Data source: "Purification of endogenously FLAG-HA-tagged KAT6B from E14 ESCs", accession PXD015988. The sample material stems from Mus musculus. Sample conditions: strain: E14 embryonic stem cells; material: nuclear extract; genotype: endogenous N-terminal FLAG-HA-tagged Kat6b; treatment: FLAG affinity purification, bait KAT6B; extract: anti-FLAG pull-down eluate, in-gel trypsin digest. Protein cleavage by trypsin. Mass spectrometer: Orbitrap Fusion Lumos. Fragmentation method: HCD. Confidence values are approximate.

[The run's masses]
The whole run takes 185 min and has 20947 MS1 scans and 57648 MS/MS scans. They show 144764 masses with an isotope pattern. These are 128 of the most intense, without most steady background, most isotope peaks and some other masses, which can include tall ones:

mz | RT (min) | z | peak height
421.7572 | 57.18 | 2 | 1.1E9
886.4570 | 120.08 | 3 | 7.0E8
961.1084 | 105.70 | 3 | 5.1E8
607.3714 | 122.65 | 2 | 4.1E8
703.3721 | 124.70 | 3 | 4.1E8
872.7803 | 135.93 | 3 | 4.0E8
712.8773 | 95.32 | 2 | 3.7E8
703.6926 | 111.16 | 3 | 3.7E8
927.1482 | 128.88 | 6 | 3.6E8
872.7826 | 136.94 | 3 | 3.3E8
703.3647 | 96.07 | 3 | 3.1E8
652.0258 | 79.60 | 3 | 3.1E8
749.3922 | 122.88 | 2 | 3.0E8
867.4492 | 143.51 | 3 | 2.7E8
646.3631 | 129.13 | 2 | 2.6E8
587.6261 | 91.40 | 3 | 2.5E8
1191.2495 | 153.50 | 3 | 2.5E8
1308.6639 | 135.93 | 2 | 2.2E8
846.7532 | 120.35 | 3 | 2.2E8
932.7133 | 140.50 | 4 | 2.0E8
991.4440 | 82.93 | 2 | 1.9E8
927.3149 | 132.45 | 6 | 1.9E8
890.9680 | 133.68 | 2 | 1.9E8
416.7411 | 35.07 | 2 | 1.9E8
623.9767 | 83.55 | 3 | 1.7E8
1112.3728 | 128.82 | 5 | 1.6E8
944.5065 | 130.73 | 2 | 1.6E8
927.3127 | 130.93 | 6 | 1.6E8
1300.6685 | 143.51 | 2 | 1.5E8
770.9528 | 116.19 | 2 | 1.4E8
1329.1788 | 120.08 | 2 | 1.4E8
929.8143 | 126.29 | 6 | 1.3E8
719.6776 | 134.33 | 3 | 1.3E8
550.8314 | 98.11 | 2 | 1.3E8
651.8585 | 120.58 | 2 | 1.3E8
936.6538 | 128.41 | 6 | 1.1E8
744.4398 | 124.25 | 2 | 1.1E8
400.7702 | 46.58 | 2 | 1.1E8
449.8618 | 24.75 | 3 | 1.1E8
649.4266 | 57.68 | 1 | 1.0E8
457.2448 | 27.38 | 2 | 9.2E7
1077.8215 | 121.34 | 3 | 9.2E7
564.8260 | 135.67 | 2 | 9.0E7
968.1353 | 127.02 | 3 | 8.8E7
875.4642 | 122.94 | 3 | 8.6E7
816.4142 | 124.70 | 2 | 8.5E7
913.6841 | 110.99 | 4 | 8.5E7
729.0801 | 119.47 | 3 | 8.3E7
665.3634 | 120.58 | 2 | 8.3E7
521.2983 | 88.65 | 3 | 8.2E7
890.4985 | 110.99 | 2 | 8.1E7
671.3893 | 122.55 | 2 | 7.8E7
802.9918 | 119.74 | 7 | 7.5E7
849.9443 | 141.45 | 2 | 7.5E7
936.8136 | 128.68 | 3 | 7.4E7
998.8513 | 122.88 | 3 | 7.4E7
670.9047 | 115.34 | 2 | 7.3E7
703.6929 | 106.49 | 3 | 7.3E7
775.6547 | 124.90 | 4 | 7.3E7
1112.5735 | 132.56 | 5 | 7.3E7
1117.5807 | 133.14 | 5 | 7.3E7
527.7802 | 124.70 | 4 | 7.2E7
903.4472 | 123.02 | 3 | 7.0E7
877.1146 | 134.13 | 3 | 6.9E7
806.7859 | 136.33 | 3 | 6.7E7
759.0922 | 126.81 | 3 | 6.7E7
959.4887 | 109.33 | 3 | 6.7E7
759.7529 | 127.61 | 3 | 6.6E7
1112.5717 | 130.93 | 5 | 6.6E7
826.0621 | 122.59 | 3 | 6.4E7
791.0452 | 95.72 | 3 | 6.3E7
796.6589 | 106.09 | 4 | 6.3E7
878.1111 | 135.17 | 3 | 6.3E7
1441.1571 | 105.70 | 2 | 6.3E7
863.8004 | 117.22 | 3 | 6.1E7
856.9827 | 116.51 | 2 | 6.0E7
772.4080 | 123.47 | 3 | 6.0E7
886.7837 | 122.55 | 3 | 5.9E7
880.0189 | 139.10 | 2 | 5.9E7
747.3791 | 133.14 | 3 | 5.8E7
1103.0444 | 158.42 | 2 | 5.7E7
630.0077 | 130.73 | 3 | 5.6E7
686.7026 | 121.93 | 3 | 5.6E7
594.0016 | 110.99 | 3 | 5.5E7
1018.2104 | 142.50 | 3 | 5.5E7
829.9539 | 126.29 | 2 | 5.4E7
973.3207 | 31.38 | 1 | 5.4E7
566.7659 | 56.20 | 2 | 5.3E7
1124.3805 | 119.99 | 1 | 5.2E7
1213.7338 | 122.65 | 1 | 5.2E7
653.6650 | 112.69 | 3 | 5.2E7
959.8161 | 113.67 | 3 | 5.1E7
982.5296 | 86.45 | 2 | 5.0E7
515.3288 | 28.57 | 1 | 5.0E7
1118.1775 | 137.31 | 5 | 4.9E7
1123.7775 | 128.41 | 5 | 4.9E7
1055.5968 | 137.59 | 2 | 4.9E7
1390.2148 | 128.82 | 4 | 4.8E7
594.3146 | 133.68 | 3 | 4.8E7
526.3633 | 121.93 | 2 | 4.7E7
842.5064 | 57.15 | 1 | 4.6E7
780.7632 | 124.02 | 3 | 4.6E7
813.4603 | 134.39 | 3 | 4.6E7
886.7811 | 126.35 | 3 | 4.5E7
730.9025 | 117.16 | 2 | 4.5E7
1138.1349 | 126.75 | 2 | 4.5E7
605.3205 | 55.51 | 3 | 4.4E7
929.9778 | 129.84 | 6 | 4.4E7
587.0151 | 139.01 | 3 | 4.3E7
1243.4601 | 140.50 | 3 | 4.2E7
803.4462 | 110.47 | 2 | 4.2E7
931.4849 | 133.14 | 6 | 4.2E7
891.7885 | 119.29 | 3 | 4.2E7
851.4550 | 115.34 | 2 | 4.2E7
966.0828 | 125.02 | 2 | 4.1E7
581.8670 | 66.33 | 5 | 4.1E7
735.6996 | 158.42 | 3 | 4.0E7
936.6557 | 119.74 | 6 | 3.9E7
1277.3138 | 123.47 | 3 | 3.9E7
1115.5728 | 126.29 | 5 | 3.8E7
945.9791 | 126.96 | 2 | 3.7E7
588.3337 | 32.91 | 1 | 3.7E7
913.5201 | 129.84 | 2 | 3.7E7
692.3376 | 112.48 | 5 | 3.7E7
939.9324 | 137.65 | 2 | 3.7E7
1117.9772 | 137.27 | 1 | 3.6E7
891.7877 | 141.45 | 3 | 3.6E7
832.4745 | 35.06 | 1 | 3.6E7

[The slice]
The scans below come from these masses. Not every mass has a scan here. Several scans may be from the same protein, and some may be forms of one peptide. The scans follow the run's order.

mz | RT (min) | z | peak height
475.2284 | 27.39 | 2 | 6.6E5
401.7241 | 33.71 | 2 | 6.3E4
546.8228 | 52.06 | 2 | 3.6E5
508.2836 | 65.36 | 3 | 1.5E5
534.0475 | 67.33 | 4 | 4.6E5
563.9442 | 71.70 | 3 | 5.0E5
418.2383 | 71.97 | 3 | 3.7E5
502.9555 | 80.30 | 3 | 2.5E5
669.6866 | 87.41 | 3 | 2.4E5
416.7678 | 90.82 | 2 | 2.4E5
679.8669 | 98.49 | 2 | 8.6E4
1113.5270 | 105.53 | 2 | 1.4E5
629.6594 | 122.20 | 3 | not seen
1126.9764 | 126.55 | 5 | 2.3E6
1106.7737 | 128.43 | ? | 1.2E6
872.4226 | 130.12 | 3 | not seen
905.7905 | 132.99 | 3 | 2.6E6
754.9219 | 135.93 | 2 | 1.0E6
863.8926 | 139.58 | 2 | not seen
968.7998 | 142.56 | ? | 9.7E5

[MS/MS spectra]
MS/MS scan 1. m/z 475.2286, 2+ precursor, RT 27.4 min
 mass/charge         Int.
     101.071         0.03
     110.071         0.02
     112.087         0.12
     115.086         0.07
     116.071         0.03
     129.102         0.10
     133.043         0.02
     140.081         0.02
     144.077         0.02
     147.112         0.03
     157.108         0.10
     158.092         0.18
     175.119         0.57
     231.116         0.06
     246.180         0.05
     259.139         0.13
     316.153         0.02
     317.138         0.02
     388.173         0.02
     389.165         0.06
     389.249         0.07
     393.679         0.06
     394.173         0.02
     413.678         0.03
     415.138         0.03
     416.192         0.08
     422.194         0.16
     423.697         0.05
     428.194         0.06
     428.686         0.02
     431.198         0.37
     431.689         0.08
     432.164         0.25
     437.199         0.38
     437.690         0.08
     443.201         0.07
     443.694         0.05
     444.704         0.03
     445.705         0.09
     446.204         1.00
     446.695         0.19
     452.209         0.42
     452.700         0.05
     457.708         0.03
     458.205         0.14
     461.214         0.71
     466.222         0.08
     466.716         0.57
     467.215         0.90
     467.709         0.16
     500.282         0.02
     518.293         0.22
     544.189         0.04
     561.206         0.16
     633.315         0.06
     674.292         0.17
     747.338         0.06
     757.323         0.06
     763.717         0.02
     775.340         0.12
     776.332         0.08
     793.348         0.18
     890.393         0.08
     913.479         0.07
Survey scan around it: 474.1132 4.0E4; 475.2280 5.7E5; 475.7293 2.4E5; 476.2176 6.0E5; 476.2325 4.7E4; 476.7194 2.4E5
Peak identities: [(175.119, "y1 +R"), (389.249, "y3 +LT"), (518.293, "y4 +E"), (633.315, "y5 +D"), (793.348, "y6 +C(cam)"), (317.138, "b2 +RC(cam)"), (432.164, "b3 +D"), (561.206, "b4 +E"), (674.292, "b5 +L"), (775.340, "b6 +T"), (388.173, "b6++"), (157.108, "y1-H2O"), (158.092, "y1-NH3"), (259.139, "y2-NH3"), (500.282, "y4-H2O"), (776.332, "y6-NH3"), (415.138, "b3-NH3"), (757.323, "b6-H2O"), (747.338, "a6"), (466.222, "parent-H2O++"), (466.716, "parent-NH3++"), (112.087, "immonium R-NH3"), (133.043, "immonium C(cam)")]
Call: RC(cam)DELTR
Probability: 99%

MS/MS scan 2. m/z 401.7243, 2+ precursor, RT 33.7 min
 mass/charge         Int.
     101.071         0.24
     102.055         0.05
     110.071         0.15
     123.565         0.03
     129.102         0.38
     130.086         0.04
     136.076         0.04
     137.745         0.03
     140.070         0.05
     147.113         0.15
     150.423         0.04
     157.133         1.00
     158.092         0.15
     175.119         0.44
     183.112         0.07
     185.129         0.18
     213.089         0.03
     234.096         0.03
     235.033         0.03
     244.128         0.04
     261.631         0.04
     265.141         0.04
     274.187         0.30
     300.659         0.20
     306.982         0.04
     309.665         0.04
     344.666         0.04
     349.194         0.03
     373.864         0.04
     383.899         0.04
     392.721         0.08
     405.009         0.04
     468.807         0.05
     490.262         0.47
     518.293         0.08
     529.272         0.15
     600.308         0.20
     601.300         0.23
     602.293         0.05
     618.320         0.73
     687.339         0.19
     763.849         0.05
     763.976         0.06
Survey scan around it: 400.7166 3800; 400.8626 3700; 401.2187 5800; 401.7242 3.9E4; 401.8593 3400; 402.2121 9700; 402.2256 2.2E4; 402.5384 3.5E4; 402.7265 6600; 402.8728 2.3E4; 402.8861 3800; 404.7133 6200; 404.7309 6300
Peak identities: [(175.119, "y1 +R"), (274.187, "y2 +V"), (490.262, "y4 +SE"), (618.320, "y5 +Q"), (309.665, "y5++"), (185.129, "b2 +AL"), (158.092, "y1-NH3"), (600.308, "y5-H2O"), (601.300, "y5-NH3"), (300.659, "y5-H2O++"), (157.133, "a2"), (392.721, "parent-H2O++"), (101.071, "immonium Q"), (102.055, "immonium E")]
Call: ALQSEVR
Probability: 90%

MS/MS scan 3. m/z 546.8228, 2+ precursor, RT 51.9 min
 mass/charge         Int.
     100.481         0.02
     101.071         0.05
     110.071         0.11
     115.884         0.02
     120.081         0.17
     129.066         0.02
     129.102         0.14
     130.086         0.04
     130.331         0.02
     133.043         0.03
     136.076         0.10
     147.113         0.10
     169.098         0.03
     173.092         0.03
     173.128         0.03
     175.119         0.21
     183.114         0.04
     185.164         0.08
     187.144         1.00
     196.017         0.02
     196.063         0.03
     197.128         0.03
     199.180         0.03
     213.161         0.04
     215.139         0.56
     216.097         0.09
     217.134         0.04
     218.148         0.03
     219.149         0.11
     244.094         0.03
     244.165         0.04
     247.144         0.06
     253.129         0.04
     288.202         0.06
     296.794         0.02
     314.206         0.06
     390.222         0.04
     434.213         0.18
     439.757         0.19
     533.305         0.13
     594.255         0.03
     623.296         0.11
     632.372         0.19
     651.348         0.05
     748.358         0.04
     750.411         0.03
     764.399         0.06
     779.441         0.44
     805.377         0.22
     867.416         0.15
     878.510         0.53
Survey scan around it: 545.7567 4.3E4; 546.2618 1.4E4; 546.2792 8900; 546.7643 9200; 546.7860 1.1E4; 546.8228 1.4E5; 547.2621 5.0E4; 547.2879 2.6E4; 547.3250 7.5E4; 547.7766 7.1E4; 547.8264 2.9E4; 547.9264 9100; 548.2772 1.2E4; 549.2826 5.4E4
Peak identities: [(175.119, "y1 +R"), (533.305, "y4 +ETK"), (632.372, "y5 +V"), (779.441, "y6 +F"), (390.222, "y6++"), (878.510, "y7 +V"), (439.757, "y7++"), (215.139, "b2 +TI"), (314.206, "b3 +V"), (197.128, "b2-H2O"), (187.144, "a2"), (185.164, "int(IV-CO)"), (213.161, "int(IV)"), (219.149, "int(VF-CO)"), (247.144, "int(VF)"), (120.081, "immonium F")]
Call: TIVFVETKR
Probability: 99%

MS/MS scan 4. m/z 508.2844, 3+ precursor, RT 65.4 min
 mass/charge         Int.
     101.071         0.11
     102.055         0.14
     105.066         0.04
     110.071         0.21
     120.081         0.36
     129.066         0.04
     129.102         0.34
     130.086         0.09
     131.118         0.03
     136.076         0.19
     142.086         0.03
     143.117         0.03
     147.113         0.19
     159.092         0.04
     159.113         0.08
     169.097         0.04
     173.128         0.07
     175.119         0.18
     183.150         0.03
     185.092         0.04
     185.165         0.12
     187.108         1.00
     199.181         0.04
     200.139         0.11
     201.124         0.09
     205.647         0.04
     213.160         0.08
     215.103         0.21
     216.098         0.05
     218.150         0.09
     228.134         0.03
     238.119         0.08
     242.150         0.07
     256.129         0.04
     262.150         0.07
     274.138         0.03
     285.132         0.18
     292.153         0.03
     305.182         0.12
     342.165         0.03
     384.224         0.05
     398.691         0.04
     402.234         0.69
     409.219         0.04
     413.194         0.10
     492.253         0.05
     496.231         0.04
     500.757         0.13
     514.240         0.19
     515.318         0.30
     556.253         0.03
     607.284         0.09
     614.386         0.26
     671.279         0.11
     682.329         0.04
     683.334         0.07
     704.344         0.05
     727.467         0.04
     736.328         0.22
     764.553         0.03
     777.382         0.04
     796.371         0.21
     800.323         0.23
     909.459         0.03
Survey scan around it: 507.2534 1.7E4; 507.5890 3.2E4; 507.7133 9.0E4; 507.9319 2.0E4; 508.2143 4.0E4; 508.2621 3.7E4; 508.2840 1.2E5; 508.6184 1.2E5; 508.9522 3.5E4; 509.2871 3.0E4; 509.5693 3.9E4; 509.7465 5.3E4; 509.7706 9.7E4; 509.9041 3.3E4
Peak identities: [(147.113, "y1 +K"), (218.150, "y2 +A"), (305.182, "y3 +S"), (402.234, "y4 +P"), (515.318, "y5 +I"), (614.386, "y6 +V"), (727.467, "y7 +I"), (285.132, "b2 +FH"), (413.194, "b3 +Q"), (514.240, "b4 +T"), (682.329, "b6 +PA"), (796.371, "b7 +N"), (398.691, "b7++"), (909.459, "b8 +I"), (129.102, "y1-H2O"), (130.086, "y1-NH3"), (200.139, "y2-H2O"), (201.124, "y2-NH3"), (384.224, "y4-H2O"), (496.231, "b4-H2O"), (169.097, "int(PA)"), (185.092, "int(PS)"), (185.165, "int(IV-CO)"), (213.160, "int(IV)"), (228.134, "int(NI)"), (238.119, "int(PSA-H2O)"), (256.129, "int(PSA)"), (101.071, "immonium Q"), (110.071, "immonium H"), (120.081, "immonium F")]
Call: FHQTPANIVIPSAK
Probability: 99%

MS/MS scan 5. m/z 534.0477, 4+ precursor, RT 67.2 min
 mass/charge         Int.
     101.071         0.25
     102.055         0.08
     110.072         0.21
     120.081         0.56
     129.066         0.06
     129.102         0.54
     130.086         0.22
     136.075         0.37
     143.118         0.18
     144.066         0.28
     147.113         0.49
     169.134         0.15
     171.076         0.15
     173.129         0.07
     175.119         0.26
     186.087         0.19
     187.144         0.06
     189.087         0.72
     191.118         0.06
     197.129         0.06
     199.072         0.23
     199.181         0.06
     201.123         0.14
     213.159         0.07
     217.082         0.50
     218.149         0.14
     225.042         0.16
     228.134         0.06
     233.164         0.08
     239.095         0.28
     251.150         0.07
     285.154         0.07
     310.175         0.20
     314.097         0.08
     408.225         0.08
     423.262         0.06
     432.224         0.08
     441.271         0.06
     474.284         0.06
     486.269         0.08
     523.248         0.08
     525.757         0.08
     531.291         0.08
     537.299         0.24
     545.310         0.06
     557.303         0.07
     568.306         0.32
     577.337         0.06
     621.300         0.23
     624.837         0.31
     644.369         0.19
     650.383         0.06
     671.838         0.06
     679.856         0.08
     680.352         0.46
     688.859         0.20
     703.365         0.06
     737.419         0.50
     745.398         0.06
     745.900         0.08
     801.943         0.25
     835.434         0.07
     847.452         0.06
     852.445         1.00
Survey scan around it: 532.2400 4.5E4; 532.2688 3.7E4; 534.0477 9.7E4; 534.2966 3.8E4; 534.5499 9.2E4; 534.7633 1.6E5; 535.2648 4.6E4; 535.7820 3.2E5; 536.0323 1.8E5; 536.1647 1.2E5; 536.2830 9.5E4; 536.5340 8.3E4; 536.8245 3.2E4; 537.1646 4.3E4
Peak identities: [(147.113, "y1 +K"), (218.149, "y2 +A"), (577.337, "y5 +PYV"), (474.284, "y8++ +NKK"), (624.837, "y11++ +GED"), (688.859, "y12++ +Q"), (745.398, "y13++ +I"), (801.943, "y14++ +L"), (285.154, "b3 +VGQ"), (432.224, "b4 +F"), (531.291, "b5 +V"), (644.369, "b6 +L"), (130.086, "y1-NH3"), (201.123, "y2-NH3"), (679.856, "y12-H2O++"), (680.352, "y12-NH3++"), (129.102, "a2"), (486.269, "int(DNKK)"), (101.071, "immonium Q"), (102.055, "immonium E"), (120.081, "immonium F"), (136.075, "immonium Y"), (745.900, "y13++ M+1")]
Call: VGQFVLIQGEDNKKPYVAK
Probability: 99%

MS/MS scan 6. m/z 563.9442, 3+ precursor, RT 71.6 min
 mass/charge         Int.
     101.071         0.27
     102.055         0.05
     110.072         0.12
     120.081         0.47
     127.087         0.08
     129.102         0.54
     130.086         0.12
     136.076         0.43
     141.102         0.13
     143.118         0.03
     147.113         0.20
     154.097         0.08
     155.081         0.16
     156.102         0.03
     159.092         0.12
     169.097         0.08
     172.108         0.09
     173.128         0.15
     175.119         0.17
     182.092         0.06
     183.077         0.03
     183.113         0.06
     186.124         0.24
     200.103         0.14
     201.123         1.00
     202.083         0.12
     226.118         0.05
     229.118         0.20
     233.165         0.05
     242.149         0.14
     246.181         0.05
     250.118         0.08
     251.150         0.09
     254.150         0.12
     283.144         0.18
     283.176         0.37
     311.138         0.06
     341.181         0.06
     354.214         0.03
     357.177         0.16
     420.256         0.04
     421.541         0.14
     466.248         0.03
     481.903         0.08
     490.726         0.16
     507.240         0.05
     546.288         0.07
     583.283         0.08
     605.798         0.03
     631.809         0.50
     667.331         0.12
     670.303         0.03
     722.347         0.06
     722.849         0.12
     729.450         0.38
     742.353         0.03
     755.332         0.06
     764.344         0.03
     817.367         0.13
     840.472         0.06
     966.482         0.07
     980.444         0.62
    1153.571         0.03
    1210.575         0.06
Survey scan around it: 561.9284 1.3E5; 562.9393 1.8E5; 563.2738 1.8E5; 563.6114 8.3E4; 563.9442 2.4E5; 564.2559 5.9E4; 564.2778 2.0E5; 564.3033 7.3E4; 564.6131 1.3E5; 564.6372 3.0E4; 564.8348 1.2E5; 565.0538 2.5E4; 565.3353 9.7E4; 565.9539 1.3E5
Peak identities: [(175.119, "y1 +R"), (755.332, "y5"), (980.444, "y7 +PQ"), (490.726, "y7++"), (583.283, "y9++ +GK"), (631.809, "y10++ +P"), (667.331, "y11++ +A"), (229.118, "b2 +DI"), (357.177, "b3 +Q"), (722.849, "y12-NH3++"), (201.123, "a2"), (226.118, "int(APG)"), (283.176, "int(PGK)"), (354.214, "int(KPQ)"), (101.071, "immonium Q"), (120.081, "immonium F")]
Call: DIQAPGKPQC(cam)FC(cam)LR
Probability: 99%

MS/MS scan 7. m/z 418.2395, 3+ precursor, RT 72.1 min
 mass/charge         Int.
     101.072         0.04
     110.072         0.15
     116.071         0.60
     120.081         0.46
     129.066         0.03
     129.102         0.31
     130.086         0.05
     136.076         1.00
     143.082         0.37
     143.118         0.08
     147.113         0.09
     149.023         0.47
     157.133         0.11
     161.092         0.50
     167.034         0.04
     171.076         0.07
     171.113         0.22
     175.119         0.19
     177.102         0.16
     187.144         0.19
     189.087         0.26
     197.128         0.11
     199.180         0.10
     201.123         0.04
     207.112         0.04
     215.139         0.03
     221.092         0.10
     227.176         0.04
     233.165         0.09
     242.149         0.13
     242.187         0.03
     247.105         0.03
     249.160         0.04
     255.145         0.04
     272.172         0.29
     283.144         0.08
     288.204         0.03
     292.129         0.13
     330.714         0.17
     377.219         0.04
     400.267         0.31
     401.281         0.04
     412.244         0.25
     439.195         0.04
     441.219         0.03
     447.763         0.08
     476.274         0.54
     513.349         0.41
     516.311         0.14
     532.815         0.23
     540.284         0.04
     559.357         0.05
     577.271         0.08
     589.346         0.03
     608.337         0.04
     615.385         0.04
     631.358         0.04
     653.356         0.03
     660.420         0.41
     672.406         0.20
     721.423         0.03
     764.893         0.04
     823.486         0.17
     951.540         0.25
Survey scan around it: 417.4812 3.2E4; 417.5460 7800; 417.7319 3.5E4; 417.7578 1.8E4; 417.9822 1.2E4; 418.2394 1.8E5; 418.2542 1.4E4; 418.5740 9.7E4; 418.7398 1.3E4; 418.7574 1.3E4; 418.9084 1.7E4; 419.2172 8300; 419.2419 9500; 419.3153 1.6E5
Peak identities: [(175.119, "y1 +R"), (272.172, "y2 +P"), (400.267, "y3 +K"), (513.349, "y4 +L"), (660.420, "y5 +F"), (330.714, "y5++"), (823.486, "y6 +Y"), (412.244, "y6++"), (447.763, "y7++ +A"), (951.540, "y8 +G"), (476.274, "y8++"), (532.815, "y9++ +I"), (189.087, "b2 +ST"), (255.145, "y2-NH3"), (171.076, "b2-H2O"), (161.092, "a2"), (101.072, "int(GA-CO)"), (129.066, "int(GA)"), (143.118, "int(IG-CO)"), (171.113, "int(IG)"), (187.144, "int(TI-CO)"), (197.128, "int(TI-H2O)"), (215.139, "int(TI)"), (242.149, "int(IGA)"), (242.187, "int(LK)"), (292.129, "int(GAY)"), (439.195, "int(GAYF)"), (120.081, "immonium F"), (136.076, "immonium Y")]
Call: STIGAYFLKPR
Probability: 99%

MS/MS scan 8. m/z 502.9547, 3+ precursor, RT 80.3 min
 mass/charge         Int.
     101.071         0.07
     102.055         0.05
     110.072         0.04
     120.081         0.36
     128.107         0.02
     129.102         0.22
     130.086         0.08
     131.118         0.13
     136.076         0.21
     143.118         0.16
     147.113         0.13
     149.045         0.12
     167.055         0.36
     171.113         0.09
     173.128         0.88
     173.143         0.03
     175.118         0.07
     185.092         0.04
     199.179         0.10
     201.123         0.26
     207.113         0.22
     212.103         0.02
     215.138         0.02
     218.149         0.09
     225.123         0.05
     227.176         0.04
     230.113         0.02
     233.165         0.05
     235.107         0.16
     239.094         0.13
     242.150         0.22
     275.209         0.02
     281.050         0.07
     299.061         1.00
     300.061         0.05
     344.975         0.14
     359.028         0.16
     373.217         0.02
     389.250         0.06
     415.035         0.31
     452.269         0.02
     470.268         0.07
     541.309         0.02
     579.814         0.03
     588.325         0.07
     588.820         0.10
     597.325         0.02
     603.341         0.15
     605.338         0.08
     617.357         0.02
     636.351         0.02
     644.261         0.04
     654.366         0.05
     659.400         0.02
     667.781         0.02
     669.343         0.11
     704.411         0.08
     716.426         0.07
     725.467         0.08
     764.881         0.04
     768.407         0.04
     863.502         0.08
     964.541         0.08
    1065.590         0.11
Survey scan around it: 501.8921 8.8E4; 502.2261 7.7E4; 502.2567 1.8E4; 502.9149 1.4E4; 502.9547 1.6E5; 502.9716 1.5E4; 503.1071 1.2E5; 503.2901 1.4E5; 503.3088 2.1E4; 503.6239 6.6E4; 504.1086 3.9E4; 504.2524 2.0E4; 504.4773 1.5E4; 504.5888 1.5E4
Peak identities: [(147.113, "y1 +K"), (275.209, "y2 +K"), (389.250, "y3 +N"), (603.341, "y5 +VD"), (716.426, "y6 +L"), (863.502, "y7 +F"), (964.541, "y8 +T"), (1065.590, "y9 +T"), (597.325, "y10++ +Q"), (201.123, "b2 +SL"), (129.102, "y1-H2O"), (130.086, "y1-NH3"), (588.325, "y10-H2O++"), (588.820, "y10-NH3++"), (173.128, "a2"), (101.071, "immonium Q"), (120.081, "immonium F")]
Call: SLLQTTFLVDNKK
Probability: 99%

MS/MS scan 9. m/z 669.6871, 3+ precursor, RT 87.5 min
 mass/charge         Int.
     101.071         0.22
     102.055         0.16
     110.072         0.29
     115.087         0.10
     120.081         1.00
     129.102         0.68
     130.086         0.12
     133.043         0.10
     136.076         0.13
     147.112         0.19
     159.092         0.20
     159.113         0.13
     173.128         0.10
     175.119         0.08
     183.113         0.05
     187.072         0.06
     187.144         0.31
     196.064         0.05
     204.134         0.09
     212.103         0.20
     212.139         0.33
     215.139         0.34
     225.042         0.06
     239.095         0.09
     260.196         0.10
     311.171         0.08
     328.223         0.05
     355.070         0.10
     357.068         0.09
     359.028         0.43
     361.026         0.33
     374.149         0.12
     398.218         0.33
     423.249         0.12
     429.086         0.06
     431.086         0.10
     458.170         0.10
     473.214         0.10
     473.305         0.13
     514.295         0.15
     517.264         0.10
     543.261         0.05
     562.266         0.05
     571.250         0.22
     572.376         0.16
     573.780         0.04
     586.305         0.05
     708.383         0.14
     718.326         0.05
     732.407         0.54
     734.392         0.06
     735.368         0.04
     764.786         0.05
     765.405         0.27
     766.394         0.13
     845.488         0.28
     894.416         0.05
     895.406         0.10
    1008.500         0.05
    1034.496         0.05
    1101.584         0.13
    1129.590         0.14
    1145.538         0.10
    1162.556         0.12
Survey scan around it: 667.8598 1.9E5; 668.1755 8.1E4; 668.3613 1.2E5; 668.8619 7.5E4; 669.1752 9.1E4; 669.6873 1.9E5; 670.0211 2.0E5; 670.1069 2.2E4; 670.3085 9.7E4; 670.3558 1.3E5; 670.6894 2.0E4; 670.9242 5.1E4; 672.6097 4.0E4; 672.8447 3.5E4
Peak identities: [(147.112, "y1 +K"), (260.196, "y2 +L"), (473.305, "y4 +NV"), (572.376, "y5 +V"), (732.407, "y6 +C(cam)"), (845.488, "y7 +I"), (423.249, "y7++"), (398.218, "b3 +IFH"), (708.383, "b6 +PNV"), (765.405, "b7 +G"), (517.264, "b10++ +PNG"), (1162.556, "b11 +E"), (129.102, "y1-H2O"), (130.086, "y1-NH3"), (1145.538, "b11-NH3"), (311.171, "int(PNV)"), (374.149, "int(C(cam)VN)"), (473.214, "int(C(cam)VNV)"), (102.055, "immonium E"), (110.072, "immonium H"), (120.081, "immonium F"), (133.043, "immonium C(cam)")]
Call: IFHPNVGPNGEIC(cam)VNVLK
Probability: 99%

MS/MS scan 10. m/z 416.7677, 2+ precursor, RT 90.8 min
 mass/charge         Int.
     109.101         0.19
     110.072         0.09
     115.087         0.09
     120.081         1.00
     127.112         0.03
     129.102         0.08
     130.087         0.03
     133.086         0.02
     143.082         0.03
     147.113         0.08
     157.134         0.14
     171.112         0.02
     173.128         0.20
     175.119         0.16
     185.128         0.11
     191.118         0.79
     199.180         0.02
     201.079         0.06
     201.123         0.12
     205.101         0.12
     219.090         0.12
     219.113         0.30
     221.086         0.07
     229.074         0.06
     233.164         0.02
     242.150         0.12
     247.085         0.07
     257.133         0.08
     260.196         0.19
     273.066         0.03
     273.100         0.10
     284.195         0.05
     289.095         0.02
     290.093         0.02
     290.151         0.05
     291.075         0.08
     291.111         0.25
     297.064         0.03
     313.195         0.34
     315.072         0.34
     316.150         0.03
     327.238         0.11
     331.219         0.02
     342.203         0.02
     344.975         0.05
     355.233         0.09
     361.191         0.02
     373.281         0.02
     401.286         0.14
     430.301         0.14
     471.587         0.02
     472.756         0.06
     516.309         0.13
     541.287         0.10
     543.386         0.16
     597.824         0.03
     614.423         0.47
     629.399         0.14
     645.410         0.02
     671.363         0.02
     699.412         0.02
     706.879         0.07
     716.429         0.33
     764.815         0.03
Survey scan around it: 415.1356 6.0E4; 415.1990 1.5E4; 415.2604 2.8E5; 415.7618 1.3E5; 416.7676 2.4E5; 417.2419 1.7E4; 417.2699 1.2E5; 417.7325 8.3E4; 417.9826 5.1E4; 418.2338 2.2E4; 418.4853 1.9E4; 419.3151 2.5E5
Peak identities: [(147.113, "y1 +K"), (260.196, "y2 +L"), (373.281, "y3 +I"), (430.301, "y4 +G"), (543.386, "y5 +L"), (614.423, "y6 +A"), (219.113, "b2 +AF"), (290.151, "b3 +A"), (129.102, "y1-H2O"), (130.087, "y1-NH3"), (191.118, "a2"), (157.134, "int(AL-CO)"), (171.112, "int(LG)"), (185.128, "int(AL)"), (242.150, "int(ALG)"), (284.195, "int(LGI)"), (355.233, "int(ALGI)"), (120.081, "immonium F")]
Call: AFALGILK
Probability: 99%

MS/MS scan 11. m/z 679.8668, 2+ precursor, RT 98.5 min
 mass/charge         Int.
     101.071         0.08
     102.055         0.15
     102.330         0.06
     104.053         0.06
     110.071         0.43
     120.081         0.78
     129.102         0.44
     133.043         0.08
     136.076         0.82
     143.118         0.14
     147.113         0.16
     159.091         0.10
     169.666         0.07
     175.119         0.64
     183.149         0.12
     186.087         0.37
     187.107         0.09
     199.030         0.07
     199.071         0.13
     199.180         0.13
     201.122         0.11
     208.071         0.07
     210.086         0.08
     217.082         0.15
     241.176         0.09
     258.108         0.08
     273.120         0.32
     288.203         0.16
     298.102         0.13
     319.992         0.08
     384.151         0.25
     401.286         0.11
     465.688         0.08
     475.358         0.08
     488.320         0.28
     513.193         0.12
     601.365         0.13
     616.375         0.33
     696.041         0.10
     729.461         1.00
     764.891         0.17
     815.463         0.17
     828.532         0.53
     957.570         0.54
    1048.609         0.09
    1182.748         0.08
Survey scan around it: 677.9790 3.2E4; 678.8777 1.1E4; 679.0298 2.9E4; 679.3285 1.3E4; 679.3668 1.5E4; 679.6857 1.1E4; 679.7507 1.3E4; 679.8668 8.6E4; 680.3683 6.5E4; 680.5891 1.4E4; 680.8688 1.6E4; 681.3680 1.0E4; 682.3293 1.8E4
Peak identities: [(175.119, "y1 +R"), (288.203, "y2 +I"), (401.286, "y3 +L"), (488.320, "y4 +S"), (616.375, "y5 +Q"), (729.461, "y6 +L"), (828.532, "y7 +V"), (957.570, "y8 +E"), (217.082, "b2 +ES"), (199.071, "b2-H2O"), (384.151, "b4-H2O"), (513.193, "b5-H2O"), (102.055, "a1"), (186.087, "int(GQ)"), (201.122, "int(SL)"), (258.108, "int(QE)"), (273.120, "int(SGQ)"), (101.071, "immonium Q")]
Call: ESGQEVLQSLIR
Probability: 99%

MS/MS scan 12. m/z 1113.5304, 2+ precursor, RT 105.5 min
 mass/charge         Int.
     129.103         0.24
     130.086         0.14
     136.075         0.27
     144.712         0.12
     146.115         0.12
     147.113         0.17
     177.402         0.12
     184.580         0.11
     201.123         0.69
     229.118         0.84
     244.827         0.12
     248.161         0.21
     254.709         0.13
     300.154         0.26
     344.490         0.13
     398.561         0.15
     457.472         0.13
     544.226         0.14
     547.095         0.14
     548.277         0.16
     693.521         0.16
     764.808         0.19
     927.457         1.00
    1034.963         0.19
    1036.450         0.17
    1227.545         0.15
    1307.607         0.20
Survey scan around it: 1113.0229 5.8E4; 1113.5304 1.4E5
Peak identities: nothing assigned
Call: no peptide assigned

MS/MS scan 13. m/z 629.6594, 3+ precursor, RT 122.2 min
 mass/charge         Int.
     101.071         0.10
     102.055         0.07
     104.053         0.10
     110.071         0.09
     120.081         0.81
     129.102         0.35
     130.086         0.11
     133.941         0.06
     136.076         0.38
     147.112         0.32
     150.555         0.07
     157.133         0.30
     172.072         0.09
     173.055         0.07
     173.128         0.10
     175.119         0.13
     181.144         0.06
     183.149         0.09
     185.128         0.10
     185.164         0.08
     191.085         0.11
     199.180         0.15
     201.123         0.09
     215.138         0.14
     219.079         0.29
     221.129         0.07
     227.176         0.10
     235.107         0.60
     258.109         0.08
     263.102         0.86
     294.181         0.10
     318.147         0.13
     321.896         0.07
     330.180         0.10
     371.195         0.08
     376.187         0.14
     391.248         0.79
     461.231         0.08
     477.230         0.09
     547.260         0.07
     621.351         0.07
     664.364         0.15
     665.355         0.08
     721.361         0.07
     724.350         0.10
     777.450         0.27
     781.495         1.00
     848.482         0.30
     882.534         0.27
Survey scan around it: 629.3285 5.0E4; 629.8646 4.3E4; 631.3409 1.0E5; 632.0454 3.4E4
Peak identities: nothing assigned
Call: unidentified

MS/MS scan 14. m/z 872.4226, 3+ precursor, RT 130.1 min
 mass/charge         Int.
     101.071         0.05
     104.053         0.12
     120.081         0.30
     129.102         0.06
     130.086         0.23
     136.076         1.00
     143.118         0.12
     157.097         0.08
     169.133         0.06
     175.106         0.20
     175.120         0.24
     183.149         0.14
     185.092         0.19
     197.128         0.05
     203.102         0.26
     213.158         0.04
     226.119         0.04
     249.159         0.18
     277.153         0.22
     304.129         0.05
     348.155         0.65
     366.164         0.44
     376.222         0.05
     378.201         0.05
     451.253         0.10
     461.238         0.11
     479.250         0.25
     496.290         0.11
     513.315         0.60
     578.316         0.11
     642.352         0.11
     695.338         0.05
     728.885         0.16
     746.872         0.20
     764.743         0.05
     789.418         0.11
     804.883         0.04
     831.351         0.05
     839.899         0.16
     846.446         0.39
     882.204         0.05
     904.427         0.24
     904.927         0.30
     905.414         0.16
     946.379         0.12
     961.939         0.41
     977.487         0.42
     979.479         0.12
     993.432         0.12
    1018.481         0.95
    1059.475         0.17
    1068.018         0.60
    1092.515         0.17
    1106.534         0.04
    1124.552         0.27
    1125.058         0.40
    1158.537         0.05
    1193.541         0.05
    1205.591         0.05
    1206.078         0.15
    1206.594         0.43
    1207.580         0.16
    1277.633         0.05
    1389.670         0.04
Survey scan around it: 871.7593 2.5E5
Peak identities: [(175.120, "y1 +R"), (513.315, "y4 +PQI"), (642.352, "y5 +E"), (789.418, "y6 +F"), (846.446, "y7 +G"), (977.487, "y8 +M"), (1092.515, "y9 +D"), (1205.591, "y10 +L"), (905.414, "y15++"), (203.102, "b2 +TT"), (366.164, "b3 +Y"), (479.250, "b4 +L"), (578.316, "b5 +V"), (496.290, "y4-NH3"), (185.092, "b2-H2O"), (348.155, "b3-H2O"), (461.238, "b4-H2O"), (175.106, "a2"), (451.253, "a4"), (213.158, "int(LV)"), (226.119, "int(PQ)"), (249.159, "int(YL-CO)"), (277.153, "int(YL)"), (376.222, "int(YLV)"), (378.201, "int(TYL)"), (101.071, "immonium Q"), (104.053, "immonium M"), (120.081, "immonium F"), (136.076, "immonium Y")]
Call: TTYLVLDEGDRM(ox)LDMGFEPQIR
Probability: 99%

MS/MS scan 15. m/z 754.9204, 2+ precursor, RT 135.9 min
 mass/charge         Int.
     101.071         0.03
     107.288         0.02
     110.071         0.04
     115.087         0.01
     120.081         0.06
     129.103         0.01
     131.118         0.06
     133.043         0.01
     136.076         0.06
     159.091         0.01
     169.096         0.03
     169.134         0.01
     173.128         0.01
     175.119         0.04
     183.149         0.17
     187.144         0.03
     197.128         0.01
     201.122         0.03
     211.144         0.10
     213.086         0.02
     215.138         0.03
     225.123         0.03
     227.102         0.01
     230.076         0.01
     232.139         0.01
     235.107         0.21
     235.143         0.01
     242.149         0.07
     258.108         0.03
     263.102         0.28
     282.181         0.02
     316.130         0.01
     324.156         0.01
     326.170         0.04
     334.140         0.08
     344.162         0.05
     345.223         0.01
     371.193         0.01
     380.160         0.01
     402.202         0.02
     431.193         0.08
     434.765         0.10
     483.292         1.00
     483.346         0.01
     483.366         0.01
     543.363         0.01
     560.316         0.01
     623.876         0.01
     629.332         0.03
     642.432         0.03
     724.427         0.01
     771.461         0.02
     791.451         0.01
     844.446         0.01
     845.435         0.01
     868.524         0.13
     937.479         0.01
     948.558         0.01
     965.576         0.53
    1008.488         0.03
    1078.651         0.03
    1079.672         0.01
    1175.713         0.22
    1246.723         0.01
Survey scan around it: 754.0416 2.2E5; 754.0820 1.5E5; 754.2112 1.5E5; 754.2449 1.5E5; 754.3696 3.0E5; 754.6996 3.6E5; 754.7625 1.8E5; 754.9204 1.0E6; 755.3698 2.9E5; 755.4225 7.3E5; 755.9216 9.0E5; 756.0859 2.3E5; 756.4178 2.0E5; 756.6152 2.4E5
Peak identities: [(175.119, "y1 +R"), (543.363, "y5"), (642.432, "y6 +V"), (868.524, "y8 +PE"), (434.765, "y8++"), (965.576, "y9 +P"), (483.292, "y9++"), (1078.651, "y10 +L"), (1175.713, "y11 +P"), (623.876, "y12++ +A"), (263.102, "b2 +DF"), (334.140, "b3 +A"), (431.193, "b4 +P"), (948.558, "y9-NH3"), (316.130, "b3-H2O"), (235.107, "a2"), (169.096, "int(AP)"), (183.149, "int(PL-CO)"), (211.144, "int(PL)"), (227.102, "int(PE)"), (282.181, "int(APL)"), (324.156, "int(PPE)"), (326.170, "int(PEV)"), (120.081, "immonium F")]
Call: DFAPLPPEVLAALR
Probability: 90%

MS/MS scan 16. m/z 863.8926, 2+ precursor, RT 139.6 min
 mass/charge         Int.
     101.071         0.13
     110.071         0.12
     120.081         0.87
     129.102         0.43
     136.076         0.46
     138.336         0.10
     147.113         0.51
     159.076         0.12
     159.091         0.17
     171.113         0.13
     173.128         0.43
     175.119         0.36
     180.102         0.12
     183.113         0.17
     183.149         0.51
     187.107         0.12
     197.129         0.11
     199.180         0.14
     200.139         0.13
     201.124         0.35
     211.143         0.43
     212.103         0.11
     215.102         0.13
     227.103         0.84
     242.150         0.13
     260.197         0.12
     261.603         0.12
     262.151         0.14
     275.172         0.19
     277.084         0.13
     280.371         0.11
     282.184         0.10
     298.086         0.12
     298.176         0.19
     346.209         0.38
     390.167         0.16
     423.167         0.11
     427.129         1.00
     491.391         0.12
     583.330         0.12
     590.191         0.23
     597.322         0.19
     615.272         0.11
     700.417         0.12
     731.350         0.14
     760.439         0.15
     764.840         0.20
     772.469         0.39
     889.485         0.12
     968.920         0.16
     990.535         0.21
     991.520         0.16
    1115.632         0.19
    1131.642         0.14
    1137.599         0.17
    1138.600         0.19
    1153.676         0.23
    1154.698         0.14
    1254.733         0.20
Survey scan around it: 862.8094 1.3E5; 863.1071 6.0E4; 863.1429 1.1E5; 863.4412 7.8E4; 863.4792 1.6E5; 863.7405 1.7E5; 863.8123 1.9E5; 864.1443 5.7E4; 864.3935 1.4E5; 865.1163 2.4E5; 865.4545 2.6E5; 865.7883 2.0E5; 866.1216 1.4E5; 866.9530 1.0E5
Peak identities: [(147.113, "y1 +K"), (260.197, "y2 +I"), (760.439, "y6"), (889.485, "y7 +E"), (990.535, "y8 +T"), (1137.599, "y9 +F"), (298.086, "b3 +C(pyrocam)GP"), (427.129, "b4 +E"), (590.191, "b5 +Y"), (129.102, "y1-H2O"), (390.167, "int(PEY)"), (120.081, "immonium F"), (136.076, "immonium Y"), (1138.600, "y9 M+1")]
Call: C(pyrocam)GPEYFTEC(cam)LNLIK
Probability: 70%

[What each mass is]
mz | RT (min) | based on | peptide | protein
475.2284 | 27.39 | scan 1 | RC(cam)DELTR | Ddx5
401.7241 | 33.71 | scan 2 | ALQSEVR | Ktn1
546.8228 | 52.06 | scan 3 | TIVFVETKR | Ddx5
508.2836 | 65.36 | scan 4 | FHQTPANIVIPSAK | a variant or close relative of Orc1
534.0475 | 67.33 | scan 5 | VGQFVLIQGEDNKKPYVAK | Orc1
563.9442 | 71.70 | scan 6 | DIQAPGKPQC(cam)FC(cam)LR | Elp1
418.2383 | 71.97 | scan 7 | STIGAYFLKPR | Wdr36
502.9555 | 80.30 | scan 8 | SLLQTTFLVDNKK | Naa35
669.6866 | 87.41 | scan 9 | IFHPNVGPNGEIC(cam)VNVLK | Ube2s
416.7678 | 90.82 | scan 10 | AFALGILK | Naa35
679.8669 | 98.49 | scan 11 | ESGQEVLQSLIR | Chd2
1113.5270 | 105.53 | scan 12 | unknown | -
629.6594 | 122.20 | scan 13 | unknown | -
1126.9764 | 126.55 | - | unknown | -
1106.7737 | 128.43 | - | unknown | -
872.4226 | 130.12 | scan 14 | TTYLVLDEGDRM(ox)LDMGFEPQIR | a variant or close relative of Ddx5
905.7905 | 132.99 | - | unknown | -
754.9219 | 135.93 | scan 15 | DFAPLPPEVLAALR | Orc1
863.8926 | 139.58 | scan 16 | C(pyrocam)GPEYFTEC(cam)LNLIK (uncertain) | Elp1, if the peptide is right
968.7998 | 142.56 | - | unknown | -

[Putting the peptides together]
- Scans 1, 3 and 14: 3 peptides of Probable ATP-dependent RNA helicase DDX5 (Ddx5, Q61656) or of its close relatives.
- Scans 4, 5 and 15: 3 peptides of Origin recognition complex subunit 1 (Orc1, Q9Z1N2) or of its close relatives.
- Scans 8 and 10: 2 peptides of N-alpha-acetyltransferase 35, NatC auxiliary subunit (Naa35, Q6PHQ8). These scans cover residues 148-155 and 369-381 of its 725 residues.